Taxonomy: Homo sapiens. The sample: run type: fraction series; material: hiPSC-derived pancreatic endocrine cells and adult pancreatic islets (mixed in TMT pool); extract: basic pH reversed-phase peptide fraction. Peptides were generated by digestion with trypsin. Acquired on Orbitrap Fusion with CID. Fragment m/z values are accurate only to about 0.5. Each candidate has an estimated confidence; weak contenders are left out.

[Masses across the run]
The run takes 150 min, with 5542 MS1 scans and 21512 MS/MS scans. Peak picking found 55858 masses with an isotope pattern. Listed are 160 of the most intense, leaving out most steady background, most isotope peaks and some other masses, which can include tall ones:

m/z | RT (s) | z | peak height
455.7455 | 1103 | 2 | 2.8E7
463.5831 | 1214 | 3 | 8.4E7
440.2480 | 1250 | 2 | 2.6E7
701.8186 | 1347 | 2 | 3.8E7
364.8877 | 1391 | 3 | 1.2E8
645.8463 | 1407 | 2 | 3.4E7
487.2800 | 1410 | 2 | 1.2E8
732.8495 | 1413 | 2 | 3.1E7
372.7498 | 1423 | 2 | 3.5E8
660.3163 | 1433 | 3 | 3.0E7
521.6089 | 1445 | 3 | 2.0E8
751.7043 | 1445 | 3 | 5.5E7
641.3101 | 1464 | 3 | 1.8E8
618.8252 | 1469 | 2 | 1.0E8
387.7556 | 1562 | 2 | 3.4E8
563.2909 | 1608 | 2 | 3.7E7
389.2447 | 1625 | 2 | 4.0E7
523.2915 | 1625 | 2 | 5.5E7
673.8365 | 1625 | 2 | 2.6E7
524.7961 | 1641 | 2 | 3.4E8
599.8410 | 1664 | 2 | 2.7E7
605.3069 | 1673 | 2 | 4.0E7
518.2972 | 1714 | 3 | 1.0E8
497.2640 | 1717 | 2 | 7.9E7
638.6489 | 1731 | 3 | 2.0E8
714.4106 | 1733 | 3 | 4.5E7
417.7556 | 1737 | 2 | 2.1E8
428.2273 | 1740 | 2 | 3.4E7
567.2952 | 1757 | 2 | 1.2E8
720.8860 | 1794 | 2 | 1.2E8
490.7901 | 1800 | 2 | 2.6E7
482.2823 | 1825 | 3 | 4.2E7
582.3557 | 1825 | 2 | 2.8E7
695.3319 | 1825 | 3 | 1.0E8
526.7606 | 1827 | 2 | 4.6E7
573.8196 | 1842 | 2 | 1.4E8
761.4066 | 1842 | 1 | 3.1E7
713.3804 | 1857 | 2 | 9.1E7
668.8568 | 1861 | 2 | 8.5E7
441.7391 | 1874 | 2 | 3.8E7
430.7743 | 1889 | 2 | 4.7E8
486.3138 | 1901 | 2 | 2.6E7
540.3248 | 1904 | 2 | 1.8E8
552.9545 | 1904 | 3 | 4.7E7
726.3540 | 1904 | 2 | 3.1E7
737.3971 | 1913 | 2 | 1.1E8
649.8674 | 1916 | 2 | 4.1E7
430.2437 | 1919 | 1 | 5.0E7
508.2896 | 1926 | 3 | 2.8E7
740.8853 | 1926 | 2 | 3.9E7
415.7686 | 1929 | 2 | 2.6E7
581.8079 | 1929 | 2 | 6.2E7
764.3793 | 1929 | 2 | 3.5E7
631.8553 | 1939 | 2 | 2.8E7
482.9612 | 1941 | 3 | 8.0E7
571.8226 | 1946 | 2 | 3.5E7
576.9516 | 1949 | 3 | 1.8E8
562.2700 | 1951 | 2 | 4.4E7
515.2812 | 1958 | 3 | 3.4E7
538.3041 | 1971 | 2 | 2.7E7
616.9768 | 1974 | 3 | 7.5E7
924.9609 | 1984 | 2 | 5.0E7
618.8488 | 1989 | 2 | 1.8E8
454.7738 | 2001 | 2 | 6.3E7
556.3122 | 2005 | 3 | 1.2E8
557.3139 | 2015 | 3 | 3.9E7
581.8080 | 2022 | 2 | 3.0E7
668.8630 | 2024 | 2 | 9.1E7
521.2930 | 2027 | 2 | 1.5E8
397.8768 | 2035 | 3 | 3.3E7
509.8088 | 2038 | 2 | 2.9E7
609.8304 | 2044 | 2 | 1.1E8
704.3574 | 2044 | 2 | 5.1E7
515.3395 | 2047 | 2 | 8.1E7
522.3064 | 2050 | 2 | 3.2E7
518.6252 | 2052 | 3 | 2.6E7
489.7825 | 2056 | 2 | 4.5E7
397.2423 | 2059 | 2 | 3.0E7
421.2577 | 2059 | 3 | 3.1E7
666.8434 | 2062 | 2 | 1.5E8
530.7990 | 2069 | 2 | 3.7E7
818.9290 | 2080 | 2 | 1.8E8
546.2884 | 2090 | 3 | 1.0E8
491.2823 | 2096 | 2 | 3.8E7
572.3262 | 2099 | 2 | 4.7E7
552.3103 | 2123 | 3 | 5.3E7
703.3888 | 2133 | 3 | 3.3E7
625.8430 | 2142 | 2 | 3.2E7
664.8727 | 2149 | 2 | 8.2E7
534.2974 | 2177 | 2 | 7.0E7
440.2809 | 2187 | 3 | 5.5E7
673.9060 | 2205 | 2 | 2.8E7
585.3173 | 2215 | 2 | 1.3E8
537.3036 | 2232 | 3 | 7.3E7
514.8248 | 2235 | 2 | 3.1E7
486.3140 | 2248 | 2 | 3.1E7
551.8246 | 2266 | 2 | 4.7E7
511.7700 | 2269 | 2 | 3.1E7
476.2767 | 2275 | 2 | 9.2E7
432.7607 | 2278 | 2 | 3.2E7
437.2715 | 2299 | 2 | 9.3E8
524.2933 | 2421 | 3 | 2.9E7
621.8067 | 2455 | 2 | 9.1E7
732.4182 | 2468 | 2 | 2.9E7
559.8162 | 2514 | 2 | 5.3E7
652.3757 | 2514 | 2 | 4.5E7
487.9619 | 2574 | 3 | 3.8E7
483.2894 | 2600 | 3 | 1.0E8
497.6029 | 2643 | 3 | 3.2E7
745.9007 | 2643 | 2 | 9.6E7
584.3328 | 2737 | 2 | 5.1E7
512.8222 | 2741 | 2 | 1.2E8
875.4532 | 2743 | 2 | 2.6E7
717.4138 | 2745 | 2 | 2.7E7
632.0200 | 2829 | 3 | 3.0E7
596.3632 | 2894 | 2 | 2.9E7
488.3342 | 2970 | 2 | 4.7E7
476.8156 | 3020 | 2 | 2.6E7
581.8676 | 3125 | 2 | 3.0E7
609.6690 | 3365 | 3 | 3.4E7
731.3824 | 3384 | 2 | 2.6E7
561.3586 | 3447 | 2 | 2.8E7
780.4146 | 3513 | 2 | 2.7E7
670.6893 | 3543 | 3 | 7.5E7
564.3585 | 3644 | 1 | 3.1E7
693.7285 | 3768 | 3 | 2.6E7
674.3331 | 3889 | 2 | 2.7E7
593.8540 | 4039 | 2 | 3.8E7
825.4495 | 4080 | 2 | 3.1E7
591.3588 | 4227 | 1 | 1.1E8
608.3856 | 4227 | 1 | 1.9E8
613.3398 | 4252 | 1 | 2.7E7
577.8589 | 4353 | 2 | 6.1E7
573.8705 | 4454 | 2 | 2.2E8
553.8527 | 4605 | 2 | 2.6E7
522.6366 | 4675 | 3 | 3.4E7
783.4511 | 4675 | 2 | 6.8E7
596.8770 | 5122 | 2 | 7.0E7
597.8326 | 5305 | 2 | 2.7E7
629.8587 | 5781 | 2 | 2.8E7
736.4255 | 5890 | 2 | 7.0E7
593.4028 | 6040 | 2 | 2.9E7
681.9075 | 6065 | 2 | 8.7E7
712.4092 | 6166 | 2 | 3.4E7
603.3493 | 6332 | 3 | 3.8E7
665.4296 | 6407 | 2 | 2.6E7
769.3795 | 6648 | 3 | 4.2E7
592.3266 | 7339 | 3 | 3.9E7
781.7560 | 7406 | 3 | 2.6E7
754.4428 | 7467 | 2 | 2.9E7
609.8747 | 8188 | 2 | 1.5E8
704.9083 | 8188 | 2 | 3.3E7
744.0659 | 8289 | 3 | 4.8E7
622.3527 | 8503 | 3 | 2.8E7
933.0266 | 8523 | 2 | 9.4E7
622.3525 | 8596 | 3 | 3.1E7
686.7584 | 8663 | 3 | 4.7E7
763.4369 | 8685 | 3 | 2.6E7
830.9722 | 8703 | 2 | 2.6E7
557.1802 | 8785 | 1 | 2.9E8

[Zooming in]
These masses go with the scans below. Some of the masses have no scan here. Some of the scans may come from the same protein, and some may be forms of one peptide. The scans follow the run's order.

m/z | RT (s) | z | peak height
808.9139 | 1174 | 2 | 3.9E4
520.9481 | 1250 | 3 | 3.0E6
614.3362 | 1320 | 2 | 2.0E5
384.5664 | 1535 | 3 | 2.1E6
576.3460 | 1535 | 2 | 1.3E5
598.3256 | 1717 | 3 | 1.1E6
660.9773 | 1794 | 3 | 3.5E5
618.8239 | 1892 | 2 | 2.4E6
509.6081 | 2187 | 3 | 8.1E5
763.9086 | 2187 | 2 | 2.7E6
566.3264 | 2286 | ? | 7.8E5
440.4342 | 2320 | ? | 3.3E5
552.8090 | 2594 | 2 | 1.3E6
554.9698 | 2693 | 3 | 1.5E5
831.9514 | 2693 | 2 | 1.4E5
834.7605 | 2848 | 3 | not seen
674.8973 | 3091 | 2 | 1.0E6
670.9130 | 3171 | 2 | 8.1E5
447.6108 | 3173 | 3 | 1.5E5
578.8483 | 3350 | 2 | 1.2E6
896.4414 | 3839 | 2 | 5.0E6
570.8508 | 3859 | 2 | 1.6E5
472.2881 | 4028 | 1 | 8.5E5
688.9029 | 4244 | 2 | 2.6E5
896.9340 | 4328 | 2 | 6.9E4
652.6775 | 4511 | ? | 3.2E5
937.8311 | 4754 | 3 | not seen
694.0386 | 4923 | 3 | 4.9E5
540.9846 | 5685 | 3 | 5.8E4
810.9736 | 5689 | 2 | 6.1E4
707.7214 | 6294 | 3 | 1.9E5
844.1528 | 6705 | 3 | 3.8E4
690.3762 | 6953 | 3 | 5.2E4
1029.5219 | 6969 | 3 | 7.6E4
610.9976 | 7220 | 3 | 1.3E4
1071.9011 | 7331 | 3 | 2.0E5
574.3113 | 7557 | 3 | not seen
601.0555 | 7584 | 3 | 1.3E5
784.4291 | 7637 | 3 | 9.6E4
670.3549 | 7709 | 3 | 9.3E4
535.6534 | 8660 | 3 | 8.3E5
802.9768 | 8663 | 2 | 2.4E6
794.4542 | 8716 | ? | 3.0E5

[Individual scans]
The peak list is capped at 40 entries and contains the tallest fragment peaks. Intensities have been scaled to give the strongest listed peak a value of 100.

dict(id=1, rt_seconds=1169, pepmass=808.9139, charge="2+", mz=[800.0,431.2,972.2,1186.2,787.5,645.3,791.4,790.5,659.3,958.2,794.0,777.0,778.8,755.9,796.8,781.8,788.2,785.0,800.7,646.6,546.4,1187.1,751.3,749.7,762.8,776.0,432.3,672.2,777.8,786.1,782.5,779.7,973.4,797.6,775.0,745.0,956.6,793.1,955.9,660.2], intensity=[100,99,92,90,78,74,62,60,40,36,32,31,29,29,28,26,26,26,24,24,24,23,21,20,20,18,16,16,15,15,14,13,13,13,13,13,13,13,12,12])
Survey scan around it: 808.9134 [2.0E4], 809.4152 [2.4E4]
Fragment annotation: [(546.4, "y5"), (645.3, "y6"), (672.2, "b4"), (972.2, "b7"), (782.5, "b5-H2O"), (431.2, "y4 or b2"), (1186.2, "y11 or b9"), (800.0, "precursor-H2O^2"), (973.4, "b7 13C")]
Match: (tmt)-NSLQQGDVDGAQR - very high, 99%

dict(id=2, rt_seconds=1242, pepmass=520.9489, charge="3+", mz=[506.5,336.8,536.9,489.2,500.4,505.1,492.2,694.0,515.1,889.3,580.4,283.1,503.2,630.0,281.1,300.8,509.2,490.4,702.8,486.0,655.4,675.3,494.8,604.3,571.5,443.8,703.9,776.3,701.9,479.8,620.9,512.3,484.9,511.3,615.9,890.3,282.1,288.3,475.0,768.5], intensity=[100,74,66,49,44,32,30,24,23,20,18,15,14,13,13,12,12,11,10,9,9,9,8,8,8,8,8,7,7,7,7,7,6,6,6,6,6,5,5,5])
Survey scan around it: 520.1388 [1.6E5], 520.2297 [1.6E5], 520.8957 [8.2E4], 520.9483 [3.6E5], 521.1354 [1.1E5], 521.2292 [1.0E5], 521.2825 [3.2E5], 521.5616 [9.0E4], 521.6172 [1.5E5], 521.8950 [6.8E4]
Fragment annotation: [(489.2, "y4"), (604.3, "y5"), (675.3, "y6"), (776.3, "y7"), (889.3, "y8"), (503.2, "y9^2"), (500.4, "b2"), (336.8, "b4^2"), (443.8, "b6^2"), (536.9, "b8^2"), (580.4, "b9^2"), (630.0, "b10^2"), (694.0, "b11^2"), (768.5, "b5-NH3"), (620.9, "b10-H2O^2"), (515.1, "precursor-H2O^3"), (490.4, "y4 13C"), (890.3, "y8 13C")]
Match: (tmt)-NRGDLTADSVQR - very high, 99%

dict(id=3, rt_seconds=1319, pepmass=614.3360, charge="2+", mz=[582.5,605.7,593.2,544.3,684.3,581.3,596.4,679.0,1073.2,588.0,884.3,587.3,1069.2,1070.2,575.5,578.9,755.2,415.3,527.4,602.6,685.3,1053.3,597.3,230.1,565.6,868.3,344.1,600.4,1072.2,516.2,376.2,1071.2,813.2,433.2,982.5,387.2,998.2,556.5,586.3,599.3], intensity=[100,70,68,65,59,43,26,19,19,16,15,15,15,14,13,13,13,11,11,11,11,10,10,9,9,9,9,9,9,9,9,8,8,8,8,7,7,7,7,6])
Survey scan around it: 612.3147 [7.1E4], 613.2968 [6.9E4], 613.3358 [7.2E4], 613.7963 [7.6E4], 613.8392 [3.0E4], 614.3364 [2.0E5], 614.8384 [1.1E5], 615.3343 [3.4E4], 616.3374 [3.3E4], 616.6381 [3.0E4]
Fragment annotation: [(587.3, "y5"), (684.3, "y6"), (813.2, "y7"), (884.3, "y8"), (344.1, "b1"), (415.3, "b2"), (544.3, "b3"), (755.2, "b5"), (868.3, "b6"), (982.5, "b7"), (1053.3, "b8"), (387.2, "a2"), (516.2, "a3"), (605.7, "precursor-H2O^2"), (685.3, "y6 13C")]
Match: (tmt)-NAEPNINAR - very high, 99%

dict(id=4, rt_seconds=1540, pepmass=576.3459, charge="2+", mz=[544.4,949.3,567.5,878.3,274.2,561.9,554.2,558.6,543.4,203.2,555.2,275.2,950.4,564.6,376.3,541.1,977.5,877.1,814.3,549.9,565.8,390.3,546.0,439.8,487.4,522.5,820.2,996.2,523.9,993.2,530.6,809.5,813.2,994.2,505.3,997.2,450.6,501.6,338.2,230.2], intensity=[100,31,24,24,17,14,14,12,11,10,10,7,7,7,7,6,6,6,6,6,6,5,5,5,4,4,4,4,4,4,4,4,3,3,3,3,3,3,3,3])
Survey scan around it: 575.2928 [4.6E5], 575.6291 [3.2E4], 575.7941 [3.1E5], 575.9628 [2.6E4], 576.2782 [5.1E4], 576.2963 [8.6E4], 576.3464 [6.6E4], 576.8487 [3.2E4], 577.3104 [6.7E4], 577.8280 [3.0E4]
Fragment annotation: [(274.2, "y2"), (487.4, "y4"), (558.6, "y5"), (809.5, "y7"), (878.3, "b6"), (977.5, "b7"), (567.5, "precursor-H2O^2")]
Match: (tmt)-LNHANVVR - very high, 99%

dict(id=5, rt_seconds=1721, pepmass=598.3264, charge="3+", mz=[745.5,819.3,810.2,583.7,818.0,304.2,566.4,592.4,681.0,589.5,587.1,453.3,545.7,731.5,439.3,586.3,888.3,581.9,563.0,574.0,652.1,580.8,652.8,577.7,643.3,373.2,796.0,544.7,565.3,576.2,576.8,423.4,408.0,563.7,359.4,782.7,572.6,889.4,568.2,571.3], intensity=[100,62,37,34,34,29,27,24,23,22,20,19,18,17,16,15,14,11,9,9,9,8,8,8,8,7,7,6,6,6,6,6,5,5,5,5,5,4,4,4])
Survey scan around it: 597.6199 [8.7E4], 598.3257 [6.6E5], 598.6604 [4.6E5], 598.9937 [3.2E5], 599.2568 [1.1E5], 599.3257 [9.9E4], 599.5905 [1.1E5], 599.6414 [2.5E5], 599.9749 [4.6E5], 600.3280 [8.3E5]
Fragment annotation: [(304.2, "y2"), (888.3, "y8"), (373.2, "b3^2"), (453.3, "b4^2"), (545.7, "b6^2"), (652.1, "b8^2"), (681.0, "b9^2"), (810.2, "b11^2"), (586.3, "y5-NH3"), (566.4, "y10-H2O^2"), (643.3, "b8-H2O^2"), (745.5, "b3 or b10^2"), (592.4, "precursor-H2O^3"), (889.4, "y8 13C")]
Match: (tmt)-K(tmt)GTC(cam)PSTLGEER - very high, 99%

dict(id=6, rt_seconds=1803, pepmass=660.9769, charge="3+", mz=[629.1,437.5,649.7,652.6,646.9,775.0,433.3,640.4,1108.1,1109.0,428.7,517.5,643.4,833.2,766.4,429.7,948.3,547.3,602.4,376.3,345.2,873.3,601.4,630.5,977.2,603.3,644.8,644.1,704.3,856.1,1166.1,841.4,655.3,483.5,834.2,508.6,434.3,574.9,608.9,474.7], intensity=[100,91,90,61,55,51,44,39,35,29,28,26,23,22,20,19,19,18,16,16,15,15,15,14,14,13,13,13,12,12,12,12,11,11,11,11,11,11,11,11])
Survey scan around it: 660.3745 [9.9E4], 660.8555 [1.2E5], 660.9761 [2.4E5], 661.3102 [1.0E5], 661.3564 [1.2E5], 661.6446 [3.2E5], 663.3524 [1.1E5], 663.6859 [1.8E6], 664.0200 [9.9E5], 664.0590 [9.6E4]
Fragment annotation: [(376.3, "y1"), (433.3, "y2"), (547.3, "y3"), (873.3, "y6"), (437.5, "y6^2"), (517.5, "y7^2"), (574.9, "y8^2"), (704.3, "b4"), (833.2, "b5"), (948.3, "b6"), (474.7, "b6^2"), (1108.1, "b7"), (775.0, "b11^2"), (434.3, "y2 13C"), (834.2, "b5 13C"), (1109.0, "b7 13C")]
Match: (tmt)-SC(cam)NLEDC(cam)PDNNGK(tmt) - very high, 99%

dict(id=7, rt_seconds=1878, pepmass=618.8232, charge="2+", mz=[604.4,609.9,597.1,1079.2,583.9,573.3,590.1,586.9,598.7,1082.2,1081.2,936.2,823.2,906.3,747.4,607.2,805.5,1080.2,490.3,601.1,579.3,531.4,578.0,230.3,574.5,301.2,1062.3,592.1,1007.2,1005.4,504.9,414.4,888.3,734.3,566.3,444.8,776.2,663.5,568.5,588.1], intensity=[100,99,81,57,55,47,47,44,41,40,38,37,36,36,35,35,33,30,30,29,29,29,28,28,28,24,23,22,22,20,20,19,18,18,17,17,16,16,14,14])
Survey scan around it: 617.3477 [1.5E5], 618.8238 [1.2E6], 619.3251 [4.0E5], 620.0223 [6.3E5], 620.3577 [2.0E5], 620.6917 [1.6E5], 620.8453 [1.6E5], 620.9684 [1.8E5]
Fragment annotation: [(823.2, "y7"), (936.2, "y8"), (301.2, "b1"), (414.4, "b2"), (734.3, "b4"), (906.3, "b6"), (1005.4, "b7"), (1062.3, "b8"), (888.3, "b6-H2O"), (609.9, "precursor-H2O^2")]
Match: (tmt)-ALC(cam)C(cam)ATVGR - very high, 99%

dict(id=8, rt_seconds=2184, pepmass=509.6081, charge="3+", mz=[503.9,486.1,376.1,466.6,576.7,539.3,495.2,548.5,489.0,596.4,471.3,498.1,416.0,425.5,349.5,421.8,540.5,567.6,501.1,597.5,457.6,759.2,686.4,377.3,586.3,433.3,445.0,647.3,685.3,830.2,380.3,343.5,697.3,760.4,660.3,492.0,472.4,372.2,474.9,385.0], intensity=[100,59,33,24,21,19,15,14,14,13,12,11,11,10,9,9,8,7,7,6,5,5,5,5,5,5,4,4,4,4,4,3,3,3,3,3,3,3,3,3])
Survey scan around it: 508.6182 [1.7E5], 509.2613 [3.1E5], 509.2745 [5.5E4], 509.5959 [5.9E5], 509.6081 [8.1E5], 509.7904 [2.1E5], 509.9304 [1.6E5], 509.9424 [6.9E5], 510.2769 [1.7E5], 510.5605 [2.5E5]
Fragment annotation: [(376.1, "y1"), (539.3, "y2"), (596.4, "y3"), (697.3, "y4"), (349.5, "y4^2"), (660.3, "b4"), (759.2, "b5"), (380.3, "b5^2"), (416.0, "b6^2"), (466.6, "b7^2"), (576.7, "b9^2"), (486.1, "b8-H2O^2"), (503.9, "precursor-H2O^3"), (377.3, "y1 13C"), (540.5, "y2 13C"), (597.5, "y3 13C"), (760.4, "b5 13C")]
Match: (tmt)-DGEEVATGYK(tmt) - very high, 99%

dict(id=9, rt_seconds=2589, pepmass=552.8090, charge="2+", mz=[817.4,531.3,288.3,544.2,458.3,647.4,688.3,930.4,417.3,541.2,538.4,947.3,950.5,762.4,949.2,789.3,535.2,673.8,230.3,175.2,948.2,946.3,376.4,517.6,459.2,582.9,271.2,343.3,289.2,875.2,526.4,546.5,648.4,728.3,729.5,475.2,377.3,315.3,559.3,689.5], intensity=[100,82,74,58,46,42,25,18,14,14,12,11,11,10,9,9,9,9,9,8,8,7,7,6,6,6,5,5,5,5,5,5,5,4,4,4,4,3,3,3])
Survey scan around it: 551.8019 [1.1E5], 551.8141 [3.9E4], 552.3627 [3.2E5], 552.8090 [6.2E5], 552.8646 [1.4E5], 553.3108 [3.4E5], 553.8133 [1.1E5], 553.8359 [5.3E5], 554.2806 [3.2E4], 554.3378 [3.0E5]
Fragment annotation: [(175.2, "y1"), (288.3, "y2"), (417.3, "y3"), (647.4, "y5"), (762.4, "y6"), (343.3, "b1"), (458.3, "b2"), (559.3, "b3"), (688.3, "b4"), (817.4, "b5"), (930.4, "b6"), (271.2, "y2-NH3"), (541.2, "b3-H2O"), (315.3, "a1"), (531.3, "a3"), (544.2, "precursor-H2O^2"), (459.2, "b2 13C"), (648.4, "y5 13C"), (689.5, "b4 13C")]
Match: (tmt)-LDTEELR - very high, 99%

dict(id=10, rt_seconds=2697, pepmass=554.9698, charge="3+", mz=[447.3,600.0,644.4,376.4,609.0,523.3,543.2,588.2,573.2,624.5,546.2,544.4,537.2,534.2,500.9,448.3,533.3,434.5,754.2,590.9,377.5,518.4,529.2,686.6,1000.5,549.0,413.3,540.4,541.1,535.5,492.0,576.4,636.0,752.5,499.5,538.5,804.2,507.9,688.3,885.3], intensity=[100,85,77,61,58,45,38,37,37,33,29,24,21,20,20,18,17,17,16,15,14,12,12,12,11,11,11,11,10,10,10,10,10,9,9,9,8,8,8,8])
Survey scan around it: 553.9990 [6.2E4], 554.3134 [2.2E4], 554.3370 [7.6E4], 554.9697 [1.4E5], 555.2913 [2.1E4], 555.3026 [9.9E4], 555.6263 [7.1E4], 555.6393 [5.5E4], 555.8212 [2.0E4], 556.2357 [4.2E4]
Fragment annotation: [(376.4, "y1"), (447.3, "y2"), (576.4, "y3"), (538.5, "y8^2"), (588.2, "b4"), (885.3, "b7"), (1000.5, "b8"), (500.9, "b8^2"), (609.0, "b10^2"), (644.4, "b11^2"), (434.5, "b7-H2O^2"), (535.5, "b9-H2O^2"), (600.0, "b10-H2O^2"), (377.5, "y1 13C"), (448.3, "y2 13C")]
Match: (tmt)-EAGTPSLDSEAK(tmt) - very high, 99%

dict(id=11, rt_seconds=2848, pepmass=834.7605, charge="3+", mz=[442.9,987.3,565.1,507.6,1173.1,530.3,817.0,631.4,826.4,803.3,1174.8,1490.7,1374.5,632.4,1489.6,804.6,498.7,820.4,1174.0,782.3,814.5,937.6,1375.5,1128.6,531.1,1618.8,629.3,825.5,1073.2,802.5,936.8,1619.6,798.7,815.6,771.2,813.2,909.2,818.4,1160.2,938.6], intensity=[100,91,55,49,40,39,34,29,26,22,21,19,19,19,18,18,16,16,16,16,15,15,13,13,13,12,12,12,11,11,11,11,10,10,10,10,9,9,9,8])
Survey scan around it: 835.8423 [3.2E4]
Fragment annotation: [(631.4, "y4"), (442.9, "y6^2"), (507.6, "y7^2"), (1128.6, "y8"), (565.1, "y8^2"), (909.2, "y15^2"), (937.6, "y16^2"), (987.3, "y17^2"), (1073.2, "y19^2"), (530.3, "b3"), (629.3, "b4"), (1374.5, "b12"), (1489.6, "b13"), (1618.8, "b14"), (826.4, "b7-H2O"), (531.1, "b3 13C"), (1375.5, "b12 13C"), (1490.7, "b13 13C"), (1619.6, "b14 13C")]
Match: (tmt)-QGDVGGTC(cam)GVVDDEPRPTGK(tmt) - high, 90%

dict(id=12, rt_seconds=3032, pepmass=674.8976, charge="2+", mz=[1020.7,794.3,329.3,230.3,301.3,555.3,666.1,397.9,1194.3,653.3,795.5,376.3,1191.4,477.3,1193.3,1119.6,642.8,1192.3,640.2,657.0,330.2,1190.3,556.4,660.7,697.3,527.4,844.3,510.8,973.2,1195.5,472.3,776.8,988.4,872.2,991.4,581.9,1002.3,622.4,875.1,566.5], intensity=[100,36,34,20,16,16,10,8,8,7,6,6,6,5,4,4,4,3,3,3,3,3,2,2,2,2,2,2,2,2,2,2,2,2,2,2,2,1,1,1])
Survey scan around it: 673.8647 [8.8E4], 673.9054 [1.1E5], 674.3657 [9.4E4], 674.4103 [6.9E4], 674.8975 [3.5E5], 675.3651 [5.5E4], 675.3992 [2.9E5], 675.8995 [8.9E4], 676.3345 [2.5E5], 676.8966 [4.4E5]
Fragment annotation: [(376.3, "y1"), (477.3, "y2"), (640.2, "y3"), (697.3, "y4"), (794.3, "y5"), (397.9, "y5^2"), (1020.7, "y7"), (329.3, "b1"), (555.3, "b3"), (301.3, "a1"), (527.4, "a3"), (666.1, "precursor-H2O^2"), (556.4, "b3 13C"), (795.5, "y5 13C")]
Match: (tmt)-VPEPGYTK(tmt) - very high, 99%

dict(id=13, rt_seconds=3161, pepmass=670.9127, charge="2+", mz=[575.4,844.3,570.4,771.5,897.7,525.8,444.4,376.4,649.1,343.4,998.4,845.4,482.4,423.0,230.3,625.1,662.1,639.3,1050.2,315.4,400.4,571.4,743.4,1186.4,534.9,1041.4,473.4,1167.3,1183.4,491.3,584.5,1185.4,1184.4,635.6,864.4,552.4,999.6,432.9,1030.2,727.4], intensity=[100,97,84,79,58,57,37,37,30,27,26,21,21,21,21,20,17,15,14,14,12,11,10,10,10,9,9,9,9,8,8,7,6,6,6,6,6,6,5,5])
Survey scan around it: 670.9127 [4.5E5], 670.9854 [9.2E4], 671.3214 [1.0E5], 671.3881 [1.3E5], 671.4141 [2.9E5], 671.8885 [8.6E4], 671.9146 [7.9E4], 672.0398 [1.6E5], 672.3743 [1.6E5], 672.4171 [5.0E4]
Fragment annotation: [(376.4, "y1"), (473.4, "y2"), (570.4, "y3"), (897.7, "y6"), (343.4, "b1"), (444.4, "b2"), (771.5, "b5"), (552.4, "y3-H2O"), (315.4, "a1"), (662.1, "precursor-H2O^2"), (571.4, "y3 13C")]
Match: (tmt)-ITPTEPPK(tmt) - very high, 99%

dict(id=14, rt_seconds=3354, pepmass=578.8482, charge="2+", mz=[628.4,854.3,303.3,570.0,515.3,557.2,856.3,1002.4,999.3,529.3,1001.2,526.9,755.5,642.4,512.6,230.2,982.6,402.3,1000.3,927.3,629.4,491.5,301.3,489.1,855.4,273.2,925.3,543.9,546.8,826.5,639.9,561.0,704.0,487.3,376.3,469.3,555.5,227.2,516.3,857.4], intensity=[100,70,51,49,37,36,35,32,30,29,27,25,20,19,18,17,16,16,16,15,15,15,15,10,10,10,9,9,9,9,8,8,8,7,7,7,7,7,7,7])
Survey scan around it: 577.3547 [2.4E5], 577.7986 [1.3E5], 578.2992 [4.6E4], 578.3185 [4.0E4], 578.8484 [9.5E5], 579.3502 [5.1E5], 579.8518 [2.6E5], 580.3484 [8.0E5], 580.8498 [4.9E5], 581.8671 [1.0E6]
Fragment annotation: [(303.3, "y3"), (529.3, "y5"), (642.4, "y6"), (755.5, "y7"), (856.3, "y8"), (301.3, "b1"), (402.3, "b2"), (515.3, "b3"), (628.4, "b4"), (982.6, "b8"), (273.2, "a1"), (487.3, "a3"), (826.5, "a6"), (570.0, "precursor-H2O^2"), (516.3, "b3 13C"), (629.4, "b4 13C"), (857.4, "y8 13C")]
Match: (tmt)-ATLLPEAGR - very high, 99%

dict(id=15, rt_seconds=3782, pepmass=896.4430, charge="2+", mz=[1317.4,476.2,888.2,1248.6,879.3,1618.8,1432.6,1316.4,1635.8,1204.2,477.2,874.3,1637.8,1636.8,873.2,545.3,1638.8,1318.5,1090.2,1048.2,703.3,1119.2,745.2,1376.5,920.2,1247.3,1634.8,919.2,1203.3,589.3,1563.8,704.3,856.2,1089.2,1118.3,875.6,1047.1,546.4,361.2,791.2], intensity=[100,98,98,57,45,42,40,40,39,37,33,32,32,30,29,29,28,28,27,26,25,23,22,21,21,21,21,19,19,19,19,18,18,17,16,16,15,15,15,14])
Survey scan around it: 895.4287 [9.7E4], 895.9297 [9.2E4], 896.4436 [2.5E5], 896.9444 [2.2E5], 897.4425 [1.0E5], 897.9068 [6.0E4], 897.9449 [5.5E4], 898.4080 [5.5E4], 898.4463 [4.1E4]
Fragment annotation: [(545.3, "y4"), (745.2, "y6"), (873.2, "y7"), (1089.2, "y9"), (1203.3, "y10"), (1316.4, "y11"), (361.2, "b1"), (476.2, "b2"), (589.3, "b3"), (703.3, "b4"), (919.2, "b6"), (1118.3, "b8"), (1247.3, "b9"), (856.2, "y7-NH3"), (888.2, "precursor-NH3^2"), (477.2, "b2 13C")]
Match: (tmt)-MDLNSEQAEQLER - very high, 99%

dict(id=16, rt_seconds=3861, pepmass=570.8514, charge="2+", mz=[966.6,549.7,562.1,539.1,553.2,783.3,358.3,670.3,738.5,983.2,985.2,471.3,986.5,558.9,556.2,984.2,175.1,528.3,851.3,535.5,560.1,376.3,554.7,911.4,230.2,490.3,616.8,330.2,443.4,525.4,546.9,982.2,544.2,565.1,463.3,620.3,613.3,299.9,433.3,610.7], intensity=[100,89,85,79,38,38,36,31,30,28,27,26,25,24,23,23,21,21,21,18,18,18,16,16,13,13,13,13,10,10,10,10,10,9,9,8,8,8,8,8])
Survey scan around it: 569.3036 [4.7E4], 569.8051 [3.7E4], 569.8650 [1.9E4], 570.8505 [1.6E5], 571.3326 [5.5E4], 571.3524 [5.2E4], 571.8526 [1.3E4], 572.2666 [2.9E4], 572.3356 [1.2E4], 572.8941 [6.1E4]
Fragment annotation: [(175.1, "y1"), (613.3, "y5"), (670.3, "y6"), (783.3, "y7"), (358.3, "b1"), (471.3, "b2"), (528.3, "b3"), (738.5, "b5"), (966.6, "b7"), (330.2, "a1"), (443.4, "a2"), (562.1, "precursor-H2O^2")]
Match: (tmt)-QIGPLIDR - very high, 99%

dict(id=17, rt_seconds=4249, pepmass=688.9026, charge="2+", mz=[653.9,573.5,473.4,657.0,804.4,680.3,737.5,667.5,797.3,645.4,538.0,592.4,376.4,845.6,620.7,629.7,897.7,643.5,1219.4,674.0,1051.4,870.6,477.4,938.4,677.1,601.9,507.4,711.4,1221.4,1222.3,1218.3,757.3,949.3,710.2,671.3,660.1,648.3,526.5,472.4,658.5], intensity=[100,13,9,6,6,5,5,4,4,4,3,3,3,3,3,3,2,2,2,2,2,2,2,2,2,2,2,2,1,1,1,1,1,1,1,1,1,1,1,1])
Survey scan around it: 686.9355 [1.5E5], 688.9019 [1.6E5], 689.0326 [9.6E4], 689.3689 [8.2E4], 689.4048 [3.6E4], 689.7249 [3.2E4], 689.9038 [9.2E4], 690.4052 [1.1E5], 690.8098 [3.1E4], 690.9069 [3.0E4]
Fragment annotation: [(376.4, "y1"), (620.7, "y3"), (573.5, "b3")]
Match: (tmt)-NNDIALMK(tmt) - high, 90%

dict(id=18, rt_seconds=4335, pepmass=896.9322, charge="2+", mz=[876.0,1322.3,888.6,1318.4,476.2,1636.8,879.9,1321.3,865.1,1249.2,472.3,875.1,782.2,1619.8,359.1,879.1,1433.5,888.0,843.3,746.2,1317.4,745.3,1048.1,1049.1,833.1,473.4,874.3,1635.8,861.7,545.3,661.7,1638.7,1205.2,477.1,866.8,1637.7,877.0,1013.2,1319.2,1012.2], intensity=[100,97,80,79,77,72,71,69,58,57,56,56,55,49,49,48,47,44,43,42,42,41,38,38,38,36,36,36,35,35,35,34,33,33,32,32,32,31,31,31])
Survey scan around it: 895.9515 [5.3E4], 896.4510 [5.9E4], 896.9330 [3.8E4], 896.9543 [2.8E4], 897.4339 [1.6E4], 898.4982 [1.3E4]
Fragment annotation: [(545.3, "y4"), (745.3, "y6"), (874.3, "y7"), (1317.4, "y11"), (476.2, "b2"), (888.0, "precursor-H2O^2"), (477.1, "b2 13C")]
Match: (tmt)-MDLNSEQ(deam)AEQLER - very low, 25%

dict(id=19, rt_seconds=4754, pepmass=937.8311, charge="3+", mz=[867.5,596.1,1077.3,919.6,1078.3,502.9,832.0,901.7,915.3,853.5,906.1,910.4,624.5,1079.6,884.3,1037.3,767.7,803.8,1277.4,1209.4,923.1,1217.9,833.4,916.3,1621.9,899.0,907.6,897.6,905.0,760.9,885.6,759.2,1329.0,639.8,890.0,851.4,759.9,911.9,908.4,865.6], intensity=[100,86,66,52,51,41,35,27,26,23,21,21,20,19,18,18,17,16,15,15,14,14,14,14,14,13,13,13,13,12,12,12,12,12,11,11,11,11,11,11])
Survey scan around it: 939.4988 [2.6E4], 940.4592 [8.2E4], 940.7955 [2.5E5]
Fragment annotation: [(851.4, "y5"), (1077.3, "y7"), (767.7, "y13^2"), (502.9, "b5^2"), (596.1, "b7^2"), (1277.4, "b8"), (803.8, "b12^2"), (867.5, "b14^2"), (1037.3, "b17^2"), (1217.9, "b20^2"), (833.4, "y5-H2O"), (832.0, "b13^2 or y20^3"), (1209.4, "b20-NH3^2 or b20-H2O^2"), (1078.3, "y7 13C")]
Match: (tmt)-SK(tmt)SQDADSPGSSGAPENLTFK(tmt) at M+1 - very high, 99%

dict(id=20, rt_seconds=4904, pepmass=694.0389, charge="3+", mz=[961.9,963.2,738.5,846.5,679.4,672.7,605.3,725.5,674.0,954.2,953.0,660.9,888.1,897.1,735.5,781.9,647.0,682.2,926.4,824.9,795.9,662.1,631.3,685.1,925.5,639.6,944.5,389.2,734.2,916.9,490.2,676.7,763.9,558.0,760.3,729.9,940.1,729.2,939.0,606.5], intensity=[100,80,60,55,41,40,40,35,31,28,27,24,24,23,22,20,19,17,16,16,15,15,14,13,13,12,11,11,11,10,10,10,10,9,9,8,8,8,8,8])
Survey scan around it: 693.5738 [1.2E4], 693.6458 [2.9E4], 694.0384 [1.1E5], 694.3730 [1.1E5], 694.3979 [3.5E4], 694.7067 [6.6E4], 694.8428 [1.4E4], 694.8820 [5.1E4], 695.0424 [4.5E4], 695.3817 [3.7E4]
Fragment annotation: [(389.2, "y3"), (631.3, "y5"), (760.3, "y6"), (674.0, "y9^2"), (738.5, "y10^2"), (795.9, "y11^2"), (490.2, "b2"), (605.3, "b3"), (734.2, "b4"), (963.2, "b6"), (660.9, "b7^2"), (725.5, "b8^2"), (781.9, "b9^2"), (846.5, "b10^2"), (897.1, "b11^2"), (888.1, "b11-H2O^2"), (944.5, "b12-H2O^2")]
Match: (tmt)-MEDETQK(tmt)ELETLR - very high, 99%

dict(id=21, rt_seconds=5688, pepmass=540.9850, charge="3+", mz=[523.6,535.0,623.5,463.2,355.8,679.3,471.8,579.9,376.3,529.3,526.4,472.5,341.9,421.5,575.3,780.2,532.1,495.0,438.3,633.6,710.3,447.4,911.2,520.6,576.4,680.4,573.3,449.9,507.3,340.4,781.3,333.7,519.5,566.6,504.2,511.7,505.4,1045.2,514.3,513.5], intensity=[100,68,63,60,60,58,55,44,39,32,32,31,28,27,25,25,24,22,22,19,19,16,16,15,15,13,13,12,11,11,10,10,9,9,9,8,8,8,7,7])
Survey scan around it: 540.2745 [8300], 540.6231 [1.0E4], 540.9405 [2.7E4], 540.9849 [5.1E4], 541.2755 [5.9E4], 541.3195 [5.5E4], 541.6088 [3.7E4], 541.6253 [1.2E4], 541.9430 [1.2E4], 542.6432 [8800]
Fragment annotation: [(376.3, "y1"), (463.2, "y2"), (633.6, "y4"), (447.4, "y6^2"), (511.7, "y7^2"), (495.0, "b6^2"), (523.6, "b7^2"), (579.9, "b8^2"), (623.5, "b9^2"), (710.3, "b4-H2O"), (514.3, "b7-H2O^2"), (438.3, "b5^2 or y6-H2O^2"), (535.0, "precursor-H2O^3")]
Match: (tmt)-QLQEM(ox)LGLSK(tmt) - very high, 99%

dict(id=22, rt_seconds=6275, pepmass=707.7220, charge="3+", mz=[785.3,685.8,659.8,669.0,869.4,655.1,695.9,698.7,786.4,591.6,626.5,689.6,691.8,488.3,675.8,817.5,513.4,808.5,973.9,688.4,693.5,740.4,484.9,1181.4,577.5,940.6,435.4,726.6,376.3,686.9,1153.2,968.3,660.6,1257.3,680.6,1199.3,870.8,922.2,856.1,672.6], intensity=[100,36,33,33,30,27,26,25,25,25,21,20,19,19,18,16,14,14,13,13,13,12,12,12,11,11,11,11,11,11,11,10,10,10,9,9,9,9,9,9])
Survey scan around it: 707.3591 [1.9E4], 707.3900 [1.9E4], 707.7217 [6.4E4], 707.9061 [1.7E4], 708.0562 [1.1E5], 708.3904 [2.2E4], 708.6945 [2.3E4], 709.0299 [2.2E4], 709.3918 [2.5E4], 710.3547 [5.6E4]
Fragment annotation: [(488.3, "y4"), (688.4, "y6"), (785.3, "y7"), (577.5, "y11^2"), (691.8, "y13^2"), (513.4, "b3"), (626.5, "b4"), (740.4, "b5"), (869.4, "b6"), (669.0, "b11^2"), (817.5, "b14^2"), (973.9, "b17^2"), (591.6, "b10-H2O^2"), (659.8, "b11-H2O^2"), (808.5, "b14-H2O^2"), (786.4, "y7 13C")]
Match: (tmt)-VIAINEVGSSHPSLPSER - very high, 99%

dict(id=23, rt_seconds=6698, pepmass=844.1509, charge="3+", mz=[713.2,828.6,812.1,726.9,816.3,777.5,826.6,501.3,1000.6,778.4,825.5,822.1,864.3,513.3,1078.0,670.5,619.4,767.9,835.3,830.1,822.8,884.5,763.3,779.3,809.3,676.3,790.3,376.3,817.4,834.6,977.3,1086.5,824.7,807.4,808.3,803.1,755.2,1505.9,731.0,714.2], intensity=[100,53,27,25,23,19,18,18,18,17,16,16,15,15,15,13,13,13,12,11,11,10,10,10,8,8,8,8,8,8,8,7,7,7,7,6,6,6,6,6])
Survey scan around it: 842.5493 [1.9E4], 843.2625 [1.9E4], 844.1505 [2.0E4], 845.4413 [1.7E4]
Fragment annotation: [(376.3, "y1"), (619.4, "y3"), (676.3, "y4"), (763.3, "y5"), (864.3, "y6"), (977.3, "y7"), (1505.9, "y12"), (1086.5, "y16^2"), (513.3, "b5^2"), (670.5, "b8^2"), (726.9, "b9^2"), (777.5, "b10^2"), (884.5, "b12^2")]
Match: (tmt)-EPK(tmt)PDSNLLTITSGQDK(tmt) - very high, 99%

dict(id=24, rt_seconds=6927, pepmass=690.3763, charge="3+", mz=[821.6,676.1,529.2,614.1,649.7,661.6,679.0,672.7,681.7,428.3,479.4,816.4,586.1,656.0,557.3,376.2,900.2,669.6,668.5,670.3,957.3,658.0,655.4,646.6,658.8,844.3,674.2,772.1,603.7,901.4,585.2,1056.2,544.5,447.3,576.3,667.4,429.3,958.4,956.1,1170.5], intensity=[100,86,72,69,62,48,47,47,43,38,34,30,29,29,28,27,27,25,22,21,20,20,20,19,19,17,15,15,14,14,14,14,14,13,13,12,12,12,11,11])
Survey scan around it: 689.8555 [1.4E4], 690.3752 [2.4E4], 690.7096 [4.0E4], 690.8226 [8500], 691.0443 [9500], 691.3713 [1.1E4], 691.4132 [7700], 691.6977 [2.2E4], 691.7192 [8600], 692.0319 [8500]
Fragment annotation: [(428.3, "y4"), (557.3, "y5"), (772.1, "y7"), (900.2, "y9"), (844.3, "b5"), (957.3, "b6"), (479.4, "b6^2"), (585.2, "b8^2"), (614.1, "b9^2"), (649.7, "b10^2"), (821.6, "b13^2"), (576.3, "b8-H2O^2"), (816.4, "a5"), (429.3, "y4 13C"), (901.4, "y9 13C"), (958.4, "b6 13C")]
Match: (tmt)-IEDEQLVLGASQEPVGR - high, 90%

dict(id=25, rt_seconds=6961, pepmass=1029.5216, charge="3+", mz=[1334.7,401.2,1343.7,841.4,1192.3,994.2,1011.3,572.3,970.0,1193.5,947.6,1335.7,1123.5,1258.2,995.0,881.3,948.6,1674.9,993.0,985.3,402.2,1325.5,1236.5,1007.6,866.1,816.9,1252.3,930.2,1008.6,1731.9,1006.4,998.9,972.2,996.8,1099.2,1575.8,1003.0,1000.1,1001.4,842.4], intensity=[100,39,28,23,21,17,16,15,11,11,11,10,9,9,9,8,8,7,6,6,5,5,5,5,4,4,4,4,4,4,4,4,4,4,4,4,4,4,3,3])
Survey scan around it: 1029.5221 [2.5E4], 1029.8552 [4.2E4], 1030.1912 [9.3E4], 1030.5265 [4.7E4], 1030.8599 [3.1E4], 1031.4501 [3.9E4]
Fragment annotation: [(401.2, "y3"), (841.4, "y7"), (1099.2, "y9"), (947.6, "y18^2"), (998.9, "y19^2"), (1258.2, "y24^2"), (572.3, "b4"), (881.3, "b7"), (1192.3, "b10"), (1575.8, "b15"), (816.9, "b16^2"), (1731.9, "b17"), (1123.5, "b21^2"), (1236.5, "b23^2"), (1343.7, "b25^2"), (985.3, "b19-H2O^2"), (1334.7, "b25-H2O^2"), (994.2, "b8 or b19^2"), (402.2, "y3 13C"), (842.4, "y7 13C"), (1193.5, "b10 13C")]
Match: (tmt)-SSPAPPDLPTPGSAAGVQQEEPETIPER - high, 90%

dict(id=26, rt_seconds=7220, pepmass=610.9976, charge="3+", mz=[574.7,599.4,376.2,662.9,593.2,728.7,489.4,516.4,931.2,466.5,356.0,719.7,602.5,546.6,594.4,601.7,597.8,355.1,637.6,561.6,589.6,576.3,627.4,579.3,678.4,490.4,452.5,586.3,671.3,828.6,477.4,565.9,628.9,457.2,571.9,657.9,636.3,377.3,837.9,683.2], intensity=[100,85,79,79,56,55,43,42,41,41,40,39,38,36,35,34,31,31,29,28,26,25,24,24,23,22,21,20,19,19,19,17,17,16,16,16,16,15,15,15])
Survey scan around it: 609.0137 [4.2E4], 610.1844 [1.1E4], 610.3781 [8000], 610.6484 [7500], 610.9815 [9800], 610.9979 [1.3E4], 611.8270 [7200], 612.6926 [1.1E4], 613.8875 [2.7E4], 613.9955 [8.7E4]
Fragment annotation: [(376.2, "y1"), (477.4, "y2"), (637.6, "y3"), (457.2, "y5^2"), (516.4, "b7^2"), (597.8, "b8^2"), (728.7, "b10^2")]
Match: (tmt)-M(ox)AEDLILYC(cam)TK(tmt) - high, 90%

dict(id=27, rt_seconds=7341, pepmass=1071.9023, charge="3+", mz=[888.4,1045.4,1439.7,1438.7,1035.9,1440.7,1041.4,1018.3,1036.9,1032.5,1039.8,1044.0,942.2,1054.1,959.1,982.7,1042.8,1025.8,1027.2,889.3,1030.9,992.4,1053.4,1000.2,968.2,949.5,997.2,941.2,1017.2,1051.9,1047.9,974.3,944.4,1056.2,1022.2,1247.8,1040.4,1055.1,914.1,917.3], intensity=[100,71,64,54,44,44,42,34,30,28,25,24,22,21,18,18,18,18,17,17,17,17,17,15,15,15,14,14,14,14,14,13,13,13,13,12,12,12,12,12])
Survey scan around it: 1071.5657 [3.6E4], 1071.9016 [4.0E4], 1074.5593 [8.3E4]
Fragment annotation: [(942.2, "y21^2"), (1035.9, "b23^2")]
Match: (tmt)-MAAAVLSGPSAGSAAGVP(ox)GGTGGLSAVSSGPRLR at M+2 - very low, 30% / (tmt)-M(ox)AAAVLSGPSAGSAAGVPGGTGGLSAVSSGPRLR at M+2 - very low, 20%
Too few site-determining ions to place the modification firmly.

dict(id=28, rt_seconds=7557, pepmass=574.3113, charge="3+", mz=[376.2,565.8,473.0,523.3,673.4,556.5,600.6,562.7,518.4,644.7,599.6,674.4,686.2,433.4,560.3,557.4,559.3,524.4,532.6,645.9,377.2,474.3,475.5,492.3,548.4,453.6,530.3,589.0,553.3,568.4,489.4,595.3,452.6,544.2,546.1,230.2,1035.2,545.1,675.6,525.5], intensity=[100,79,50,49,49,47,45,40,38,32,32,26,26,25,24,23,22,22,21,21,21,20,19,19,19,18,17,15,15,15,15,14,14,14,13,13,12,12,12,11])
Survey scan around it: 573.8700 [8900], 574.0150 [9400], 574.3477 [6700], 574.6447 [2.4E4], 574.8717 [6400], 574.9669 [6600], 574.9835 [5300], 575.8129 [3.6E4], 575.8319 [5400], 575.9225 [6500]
Fragment annotation: [(376.2, "y1"), (523.3, "y2"), (686.2, "y3"), (489.4, "y5^2"), (452.6, "b7^2"), (518.4, "b8^2"), (599.6, "b9^2"), (673.4, "b5 or b10^2"), (568.4, "precursor-H2O^3"), (377.2, "y1 13C"), (524.4, "y2 13C")]
Match: (tmt)-SVVGTAC(cam)MYFK(tmt) - very high, 98%

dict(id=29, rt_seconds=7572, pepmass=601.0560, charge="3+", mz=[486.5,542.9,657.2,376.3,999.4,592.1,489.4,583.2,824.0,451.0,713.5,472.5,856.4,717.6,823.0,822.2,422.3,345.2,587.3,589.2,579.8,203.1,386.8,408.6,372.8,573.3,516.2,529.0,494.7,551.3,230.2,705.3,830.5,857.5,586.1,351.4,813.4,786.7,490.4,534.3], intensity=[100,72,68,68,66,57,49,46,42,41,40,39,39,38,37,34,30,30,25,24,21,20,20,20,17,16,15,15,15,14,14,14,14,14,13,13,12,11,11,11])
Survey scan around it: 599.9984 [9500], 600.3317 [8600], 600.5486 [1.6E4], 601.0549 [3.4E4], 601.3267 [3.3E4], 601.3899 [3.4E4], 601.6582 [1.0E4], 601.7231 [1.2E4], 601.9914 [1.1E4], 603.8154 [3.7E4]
Fragment annotation: [(376.3, "y1"), (489.4, "y2"), (717.6, "y4"), (830.5, "y5"), (551.3, "y9^2"), (587.3, "b1"), (351.4, "b2^2"), (386.8, "b3^2"), (422.3, "b4^2"), (451.0, "b5^2"), (486.5, "b6^2"), (542.9, "b7^2"), (657.2, "b9^2"), (713.5, "b10^2"), (490.4, "y2 13C")]
Match: (tmt)-K(tmt)NAAGALDLLK(tmt) - very high, 99%

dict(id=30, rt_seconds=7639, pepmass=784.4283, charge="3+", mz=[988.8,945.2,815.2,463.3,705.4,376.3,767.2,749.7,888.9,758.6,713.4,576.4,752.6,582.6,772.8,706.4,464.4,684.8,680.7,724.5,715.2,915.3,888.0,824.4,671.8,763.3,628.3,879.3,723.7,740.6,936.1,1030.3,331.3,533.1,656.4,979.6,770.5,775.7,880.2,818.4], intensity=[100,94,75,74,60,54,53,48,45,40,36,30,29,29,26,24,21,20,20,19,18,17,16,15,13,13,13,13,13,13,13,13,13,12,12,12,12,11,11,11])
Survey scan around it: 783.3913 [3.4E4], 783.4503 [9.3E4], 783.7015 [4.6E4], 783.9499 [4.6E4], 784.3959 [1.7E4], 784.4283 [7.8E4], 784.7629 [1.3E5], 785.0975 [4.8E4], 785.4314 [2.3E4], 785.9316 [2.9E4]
Fragment annotation: [(376.3, "y1"), (463.3, "y2"), (576.4, "y3"), (705.4, "y4"), (818.4, "y5"), (775.7, "y12^2"), (331.3, "b1"), (628.3, "b4"), (680.7, "b11^2"), (723.7, "b12^2"), (824.4, "b14^2"), (888.9, "b15^2"), (945.2, "b16^2"), (988.8, "b17^2"), (758.6, "b13-H2O^2"), (815.2, "b14-H2O^2"), (936.1, "b16-H2O^2"), (979.6, "b17-H2O^2"), (715.2, "b5 or b12-H2O^2"), (464.4, "y2 13C"), (706.4, "y4 13C")]
Match: (tmt)-TPSLSSLNSQDSSIEISK(tmt) - very high, 99%

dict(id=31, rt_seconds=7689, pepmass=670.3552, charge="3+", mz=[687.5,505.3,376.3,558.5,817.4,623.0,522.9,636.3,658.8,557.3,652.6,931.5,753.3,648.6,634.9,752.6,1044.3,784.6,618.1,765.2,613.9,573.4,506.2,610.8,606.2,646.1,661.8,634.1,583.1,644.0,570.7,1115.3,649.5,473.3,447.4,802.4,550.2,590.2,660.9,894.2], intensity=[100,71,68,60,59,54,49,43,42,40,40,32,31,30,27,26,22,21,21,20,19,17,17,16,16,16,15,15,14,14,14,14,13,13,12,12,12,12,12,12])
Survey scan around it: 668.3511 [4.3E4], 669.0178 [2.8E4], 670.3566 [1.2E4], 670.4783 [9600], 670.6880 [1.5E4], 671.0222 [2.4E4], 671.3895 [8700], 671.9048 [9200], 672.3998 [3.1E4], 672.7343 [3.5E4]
Fragment annotation: [(376.3, "y1"), (505.3, "y2"), (636.3, "y3"), (765.2, "y4"), (894.2, "y5"), (573.4, "b3"), (802.4, "b6"), (931.5, "b7"), (522.9, "b8^2"), (558.5, "b9^2"), (623.0, "b10^2"), (687.5, "b11^2"), (753.3, "b12^2"), (817.4, "b13^2"), (613.9, "b10-H2O^2"), (506.2, "y2 13C")]
Match: (tmt)-TEITGAEIAEEMEK(tmt) - very high, 99%

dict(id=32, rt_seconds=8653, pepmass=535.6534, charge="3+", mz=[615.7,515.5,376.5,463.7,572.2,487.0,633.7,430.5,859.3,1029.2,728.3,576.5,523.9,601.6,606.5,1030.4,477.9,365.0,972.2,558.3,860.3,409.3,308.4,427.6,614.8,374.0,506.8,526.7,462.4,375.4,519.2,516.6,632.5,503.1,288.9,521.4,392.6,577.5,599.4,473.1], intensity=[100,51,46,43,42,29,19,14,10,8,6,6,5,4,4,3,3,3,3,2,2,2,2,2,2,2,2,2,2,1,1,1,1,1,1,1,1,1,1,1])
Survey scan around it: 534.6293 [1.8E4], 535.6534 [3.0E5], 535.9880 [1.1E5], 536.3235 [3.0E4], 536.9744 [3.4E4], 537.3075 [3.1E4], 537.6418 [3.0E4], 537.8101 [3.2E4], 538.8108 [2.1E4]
Against scan 21, the neutral mass is about 15.99 Da lighter. Recurring here: scan 21's y1 and y4. Shifted by that mass, divided by the ion's charge: that scan's b6^2 to 487.0, b7^2 to 515.5, b8^2 to 572.2, b9^2 to 615.7.
Fragment annotation: [(376.5, "y1"), (576.5, "y3"), (633.7, "y4"), (728.3, "b4"), (859.3, "b5"), (487.0, "b6^2"), (515.5, "b7^2"), (572.2, "b8^2"), (615.7, "b9^2"), (558.3, "y3-H2O"), (477.9, "b6-H2O^2"), (606.5, "b9-H2O^2"), (430.5, "b5^2 or y6-H2O^2"), (577.5, "y3 13C"), (860.3, "b5 13C")]
Match: (tmt)-QLQEMLGLSK(tmt) - very high, 99%

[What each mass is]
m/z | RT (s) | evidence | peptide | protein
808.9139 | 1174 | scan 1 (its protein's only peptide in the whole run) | (tmt)-NSLQQGDVDGAQR | PRRT2 (rests on one peptide)
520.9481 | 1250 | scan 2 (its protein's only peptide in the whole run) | (tmt)-NRGDLTADSVQR | CAMLG (rests on one peptide)
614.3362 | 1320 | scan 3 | (tmt)-NAEPNINAR | MYO5B
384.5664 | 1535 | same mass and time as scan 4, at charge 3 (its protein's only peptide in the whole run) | (tmt)-LNHANVVR | PTK7 (rests on one peptide)
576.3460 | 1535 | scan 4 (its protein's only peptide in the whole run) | (tmt)-LNHANVVR | PTK7 (rests on one peptide)
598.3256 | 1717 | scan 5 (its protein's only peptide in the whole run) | (tmt)-K(tmt)GTC(cam)PSTLGEER | PNKD (rests on one peptide)
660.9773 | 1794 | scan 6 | (tmt)-SC(cam)NLEDC(cam)PDNNGK(tmt) | ADAMTS1
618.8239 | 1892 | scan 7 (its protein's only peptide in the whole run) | (tmt)-ALC(cam)C(cam)ATVGR | FBN3 (rests on one peptide)
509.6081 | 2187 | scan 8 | (tmt)-DGEEVATGYK(tmt) | ARSB
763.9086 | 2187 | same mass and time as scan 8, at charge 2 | (tmt)-DGEEVATGYK(tmt) | ARSB
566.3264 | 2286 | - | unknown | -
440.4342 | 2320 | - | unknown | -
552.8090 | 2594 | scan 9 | (tmt)-LDTEELR | ZSCAN18
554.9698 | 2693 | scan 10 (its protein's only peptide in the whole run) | (tmt)-EAGTPSLDSEAK(tmt) | BCL9L (rests on one peptide)
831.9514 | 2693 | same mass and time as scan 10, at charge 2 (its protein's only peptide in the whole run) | (tmt)-EAGTPSLDSEAK(tmt) | BCL9L (rests on one peptide)
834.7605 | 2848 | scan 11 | (tmt)-QGDVGGTC(cam)GVVDDEPRPTGK(tmt) | ADAMTS1
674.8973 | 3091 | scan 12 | (tmt)-VPEPGYTK(tmt) | SPRR3
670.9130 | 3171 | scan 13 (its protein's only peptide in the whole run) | (tmt)-ITPTEPPK(tmt) | ITSN1 (rests on one peptide)
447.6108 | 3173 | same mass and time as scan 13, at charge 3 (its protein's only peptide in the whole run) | (tmt)-ITPTEPPK(tmt) | ITSN1 (rests on one peptide)
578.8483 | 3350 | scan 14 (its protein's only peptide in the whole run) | (tmt)-ATLLPEAGR | PRR15 (rests on one peptide)
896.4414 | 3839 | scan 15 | (tmt)-MDLNSEQAEQLER | FAM98B
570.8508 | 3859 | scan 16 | (tmt)-QIGPLIDR | TENM3 (or a close relative)
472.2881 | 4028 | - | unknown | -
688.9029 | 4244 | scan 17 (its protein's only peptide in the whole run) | (tmt)-NNDIALMK(tmt) | TMPRSS2 (rests on one peptide)
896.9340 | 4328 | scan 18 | (tmt)-MDLNSEQ(deam)AEQLER (only a guess) | FAM98B, if the peptide is right
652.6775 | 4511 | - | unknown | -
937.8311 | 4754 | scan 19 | (tmt)-SK(tmt)SQDADSPGSSGAPENLTFK(tmt) at M+1 | AFDN
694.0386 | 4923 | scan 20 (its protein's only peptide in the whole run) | (tmt)-MEDETQK(tmt)ELETLR | PITPNB (rests on one peptide)
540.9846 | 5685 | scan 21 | (tmt)-QLQEM(ox)LGLSK(tmt) | SEC23A
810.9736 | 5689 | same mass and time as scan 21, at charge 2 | (tmt)-QLQEM(ox)LGLSK(tmt) | SEC23A
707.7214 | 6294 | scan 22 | (tmt)-VIAINEVGSSHPSLPSER | NFASC
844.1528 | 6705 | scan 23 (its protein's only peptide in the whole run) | (tmt)-EPK(tmt)PDSNLLTITSGQDK(tmt) | MLLT3 (rests on one peptide)
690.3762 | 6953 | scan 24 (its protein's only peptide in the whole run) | (tmt)-IEDEQLVLGASQEPVGR | TWF2 (rests on one peptide)
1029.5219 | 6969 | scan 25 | (tmt)-SSPAPPDLPTPGSAAGVQQEEPETIPER | ZSCAN18
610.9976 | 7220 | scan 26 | (tmt)-M(ox)AEDLILYC(cam)TK(tmt) | ASL
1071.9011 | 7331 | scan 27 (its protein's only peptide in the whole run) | (tmt)-MAAAVLSGPSAGSAAGVP(ox)GGTGGLSAVSSGPRLR at M+2 (only a guess) | PELP1, if the peptide is right (rests on one peptide)
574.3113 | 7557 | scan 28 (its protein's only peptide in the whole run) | (tmt)-SVVGTAC(cam)MYFK(tmt) | CCNH (rests on one peptide)
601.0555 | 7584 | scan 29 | (tmt)-K(tmt)NAAGALDLLK(tmt) | TCEA1
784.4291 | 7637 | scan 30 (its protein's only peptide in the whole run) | (tmt)-TPSLSSLNSQDSSIEISK(tmt) | KIDINS220 (rests on one peptide)
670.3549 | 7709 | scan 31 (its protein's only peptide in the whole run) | (tmt)-TEITGAEIAEEMEK(tmt) | ASAP1 (rests on one peptide)
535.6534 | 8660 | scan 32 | (tmt)-QLQEMLGLSK(tmt) | SEC23A
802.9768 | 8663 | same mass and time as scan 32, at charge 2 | (tmt)-QLQEMLGLSK(tmt) | SEC23A
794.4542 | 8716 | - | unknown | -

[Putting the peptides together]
- Scans 6 and 11: 2 peptides of A disintegrin and metalloproteinase with thrombospondin motifs 1 (ADAMTS1, Q9UHI8). These scans cover residues 191-210 and 607-619 of its 967 residues.
- Scans 9 and 25: 2 peptides of Zinc finger and SCAN domain-containing protein 18 (ZSCAN18, Q8TBC5). These scans cover residues 13-40 and 261-267 of its 510 residues.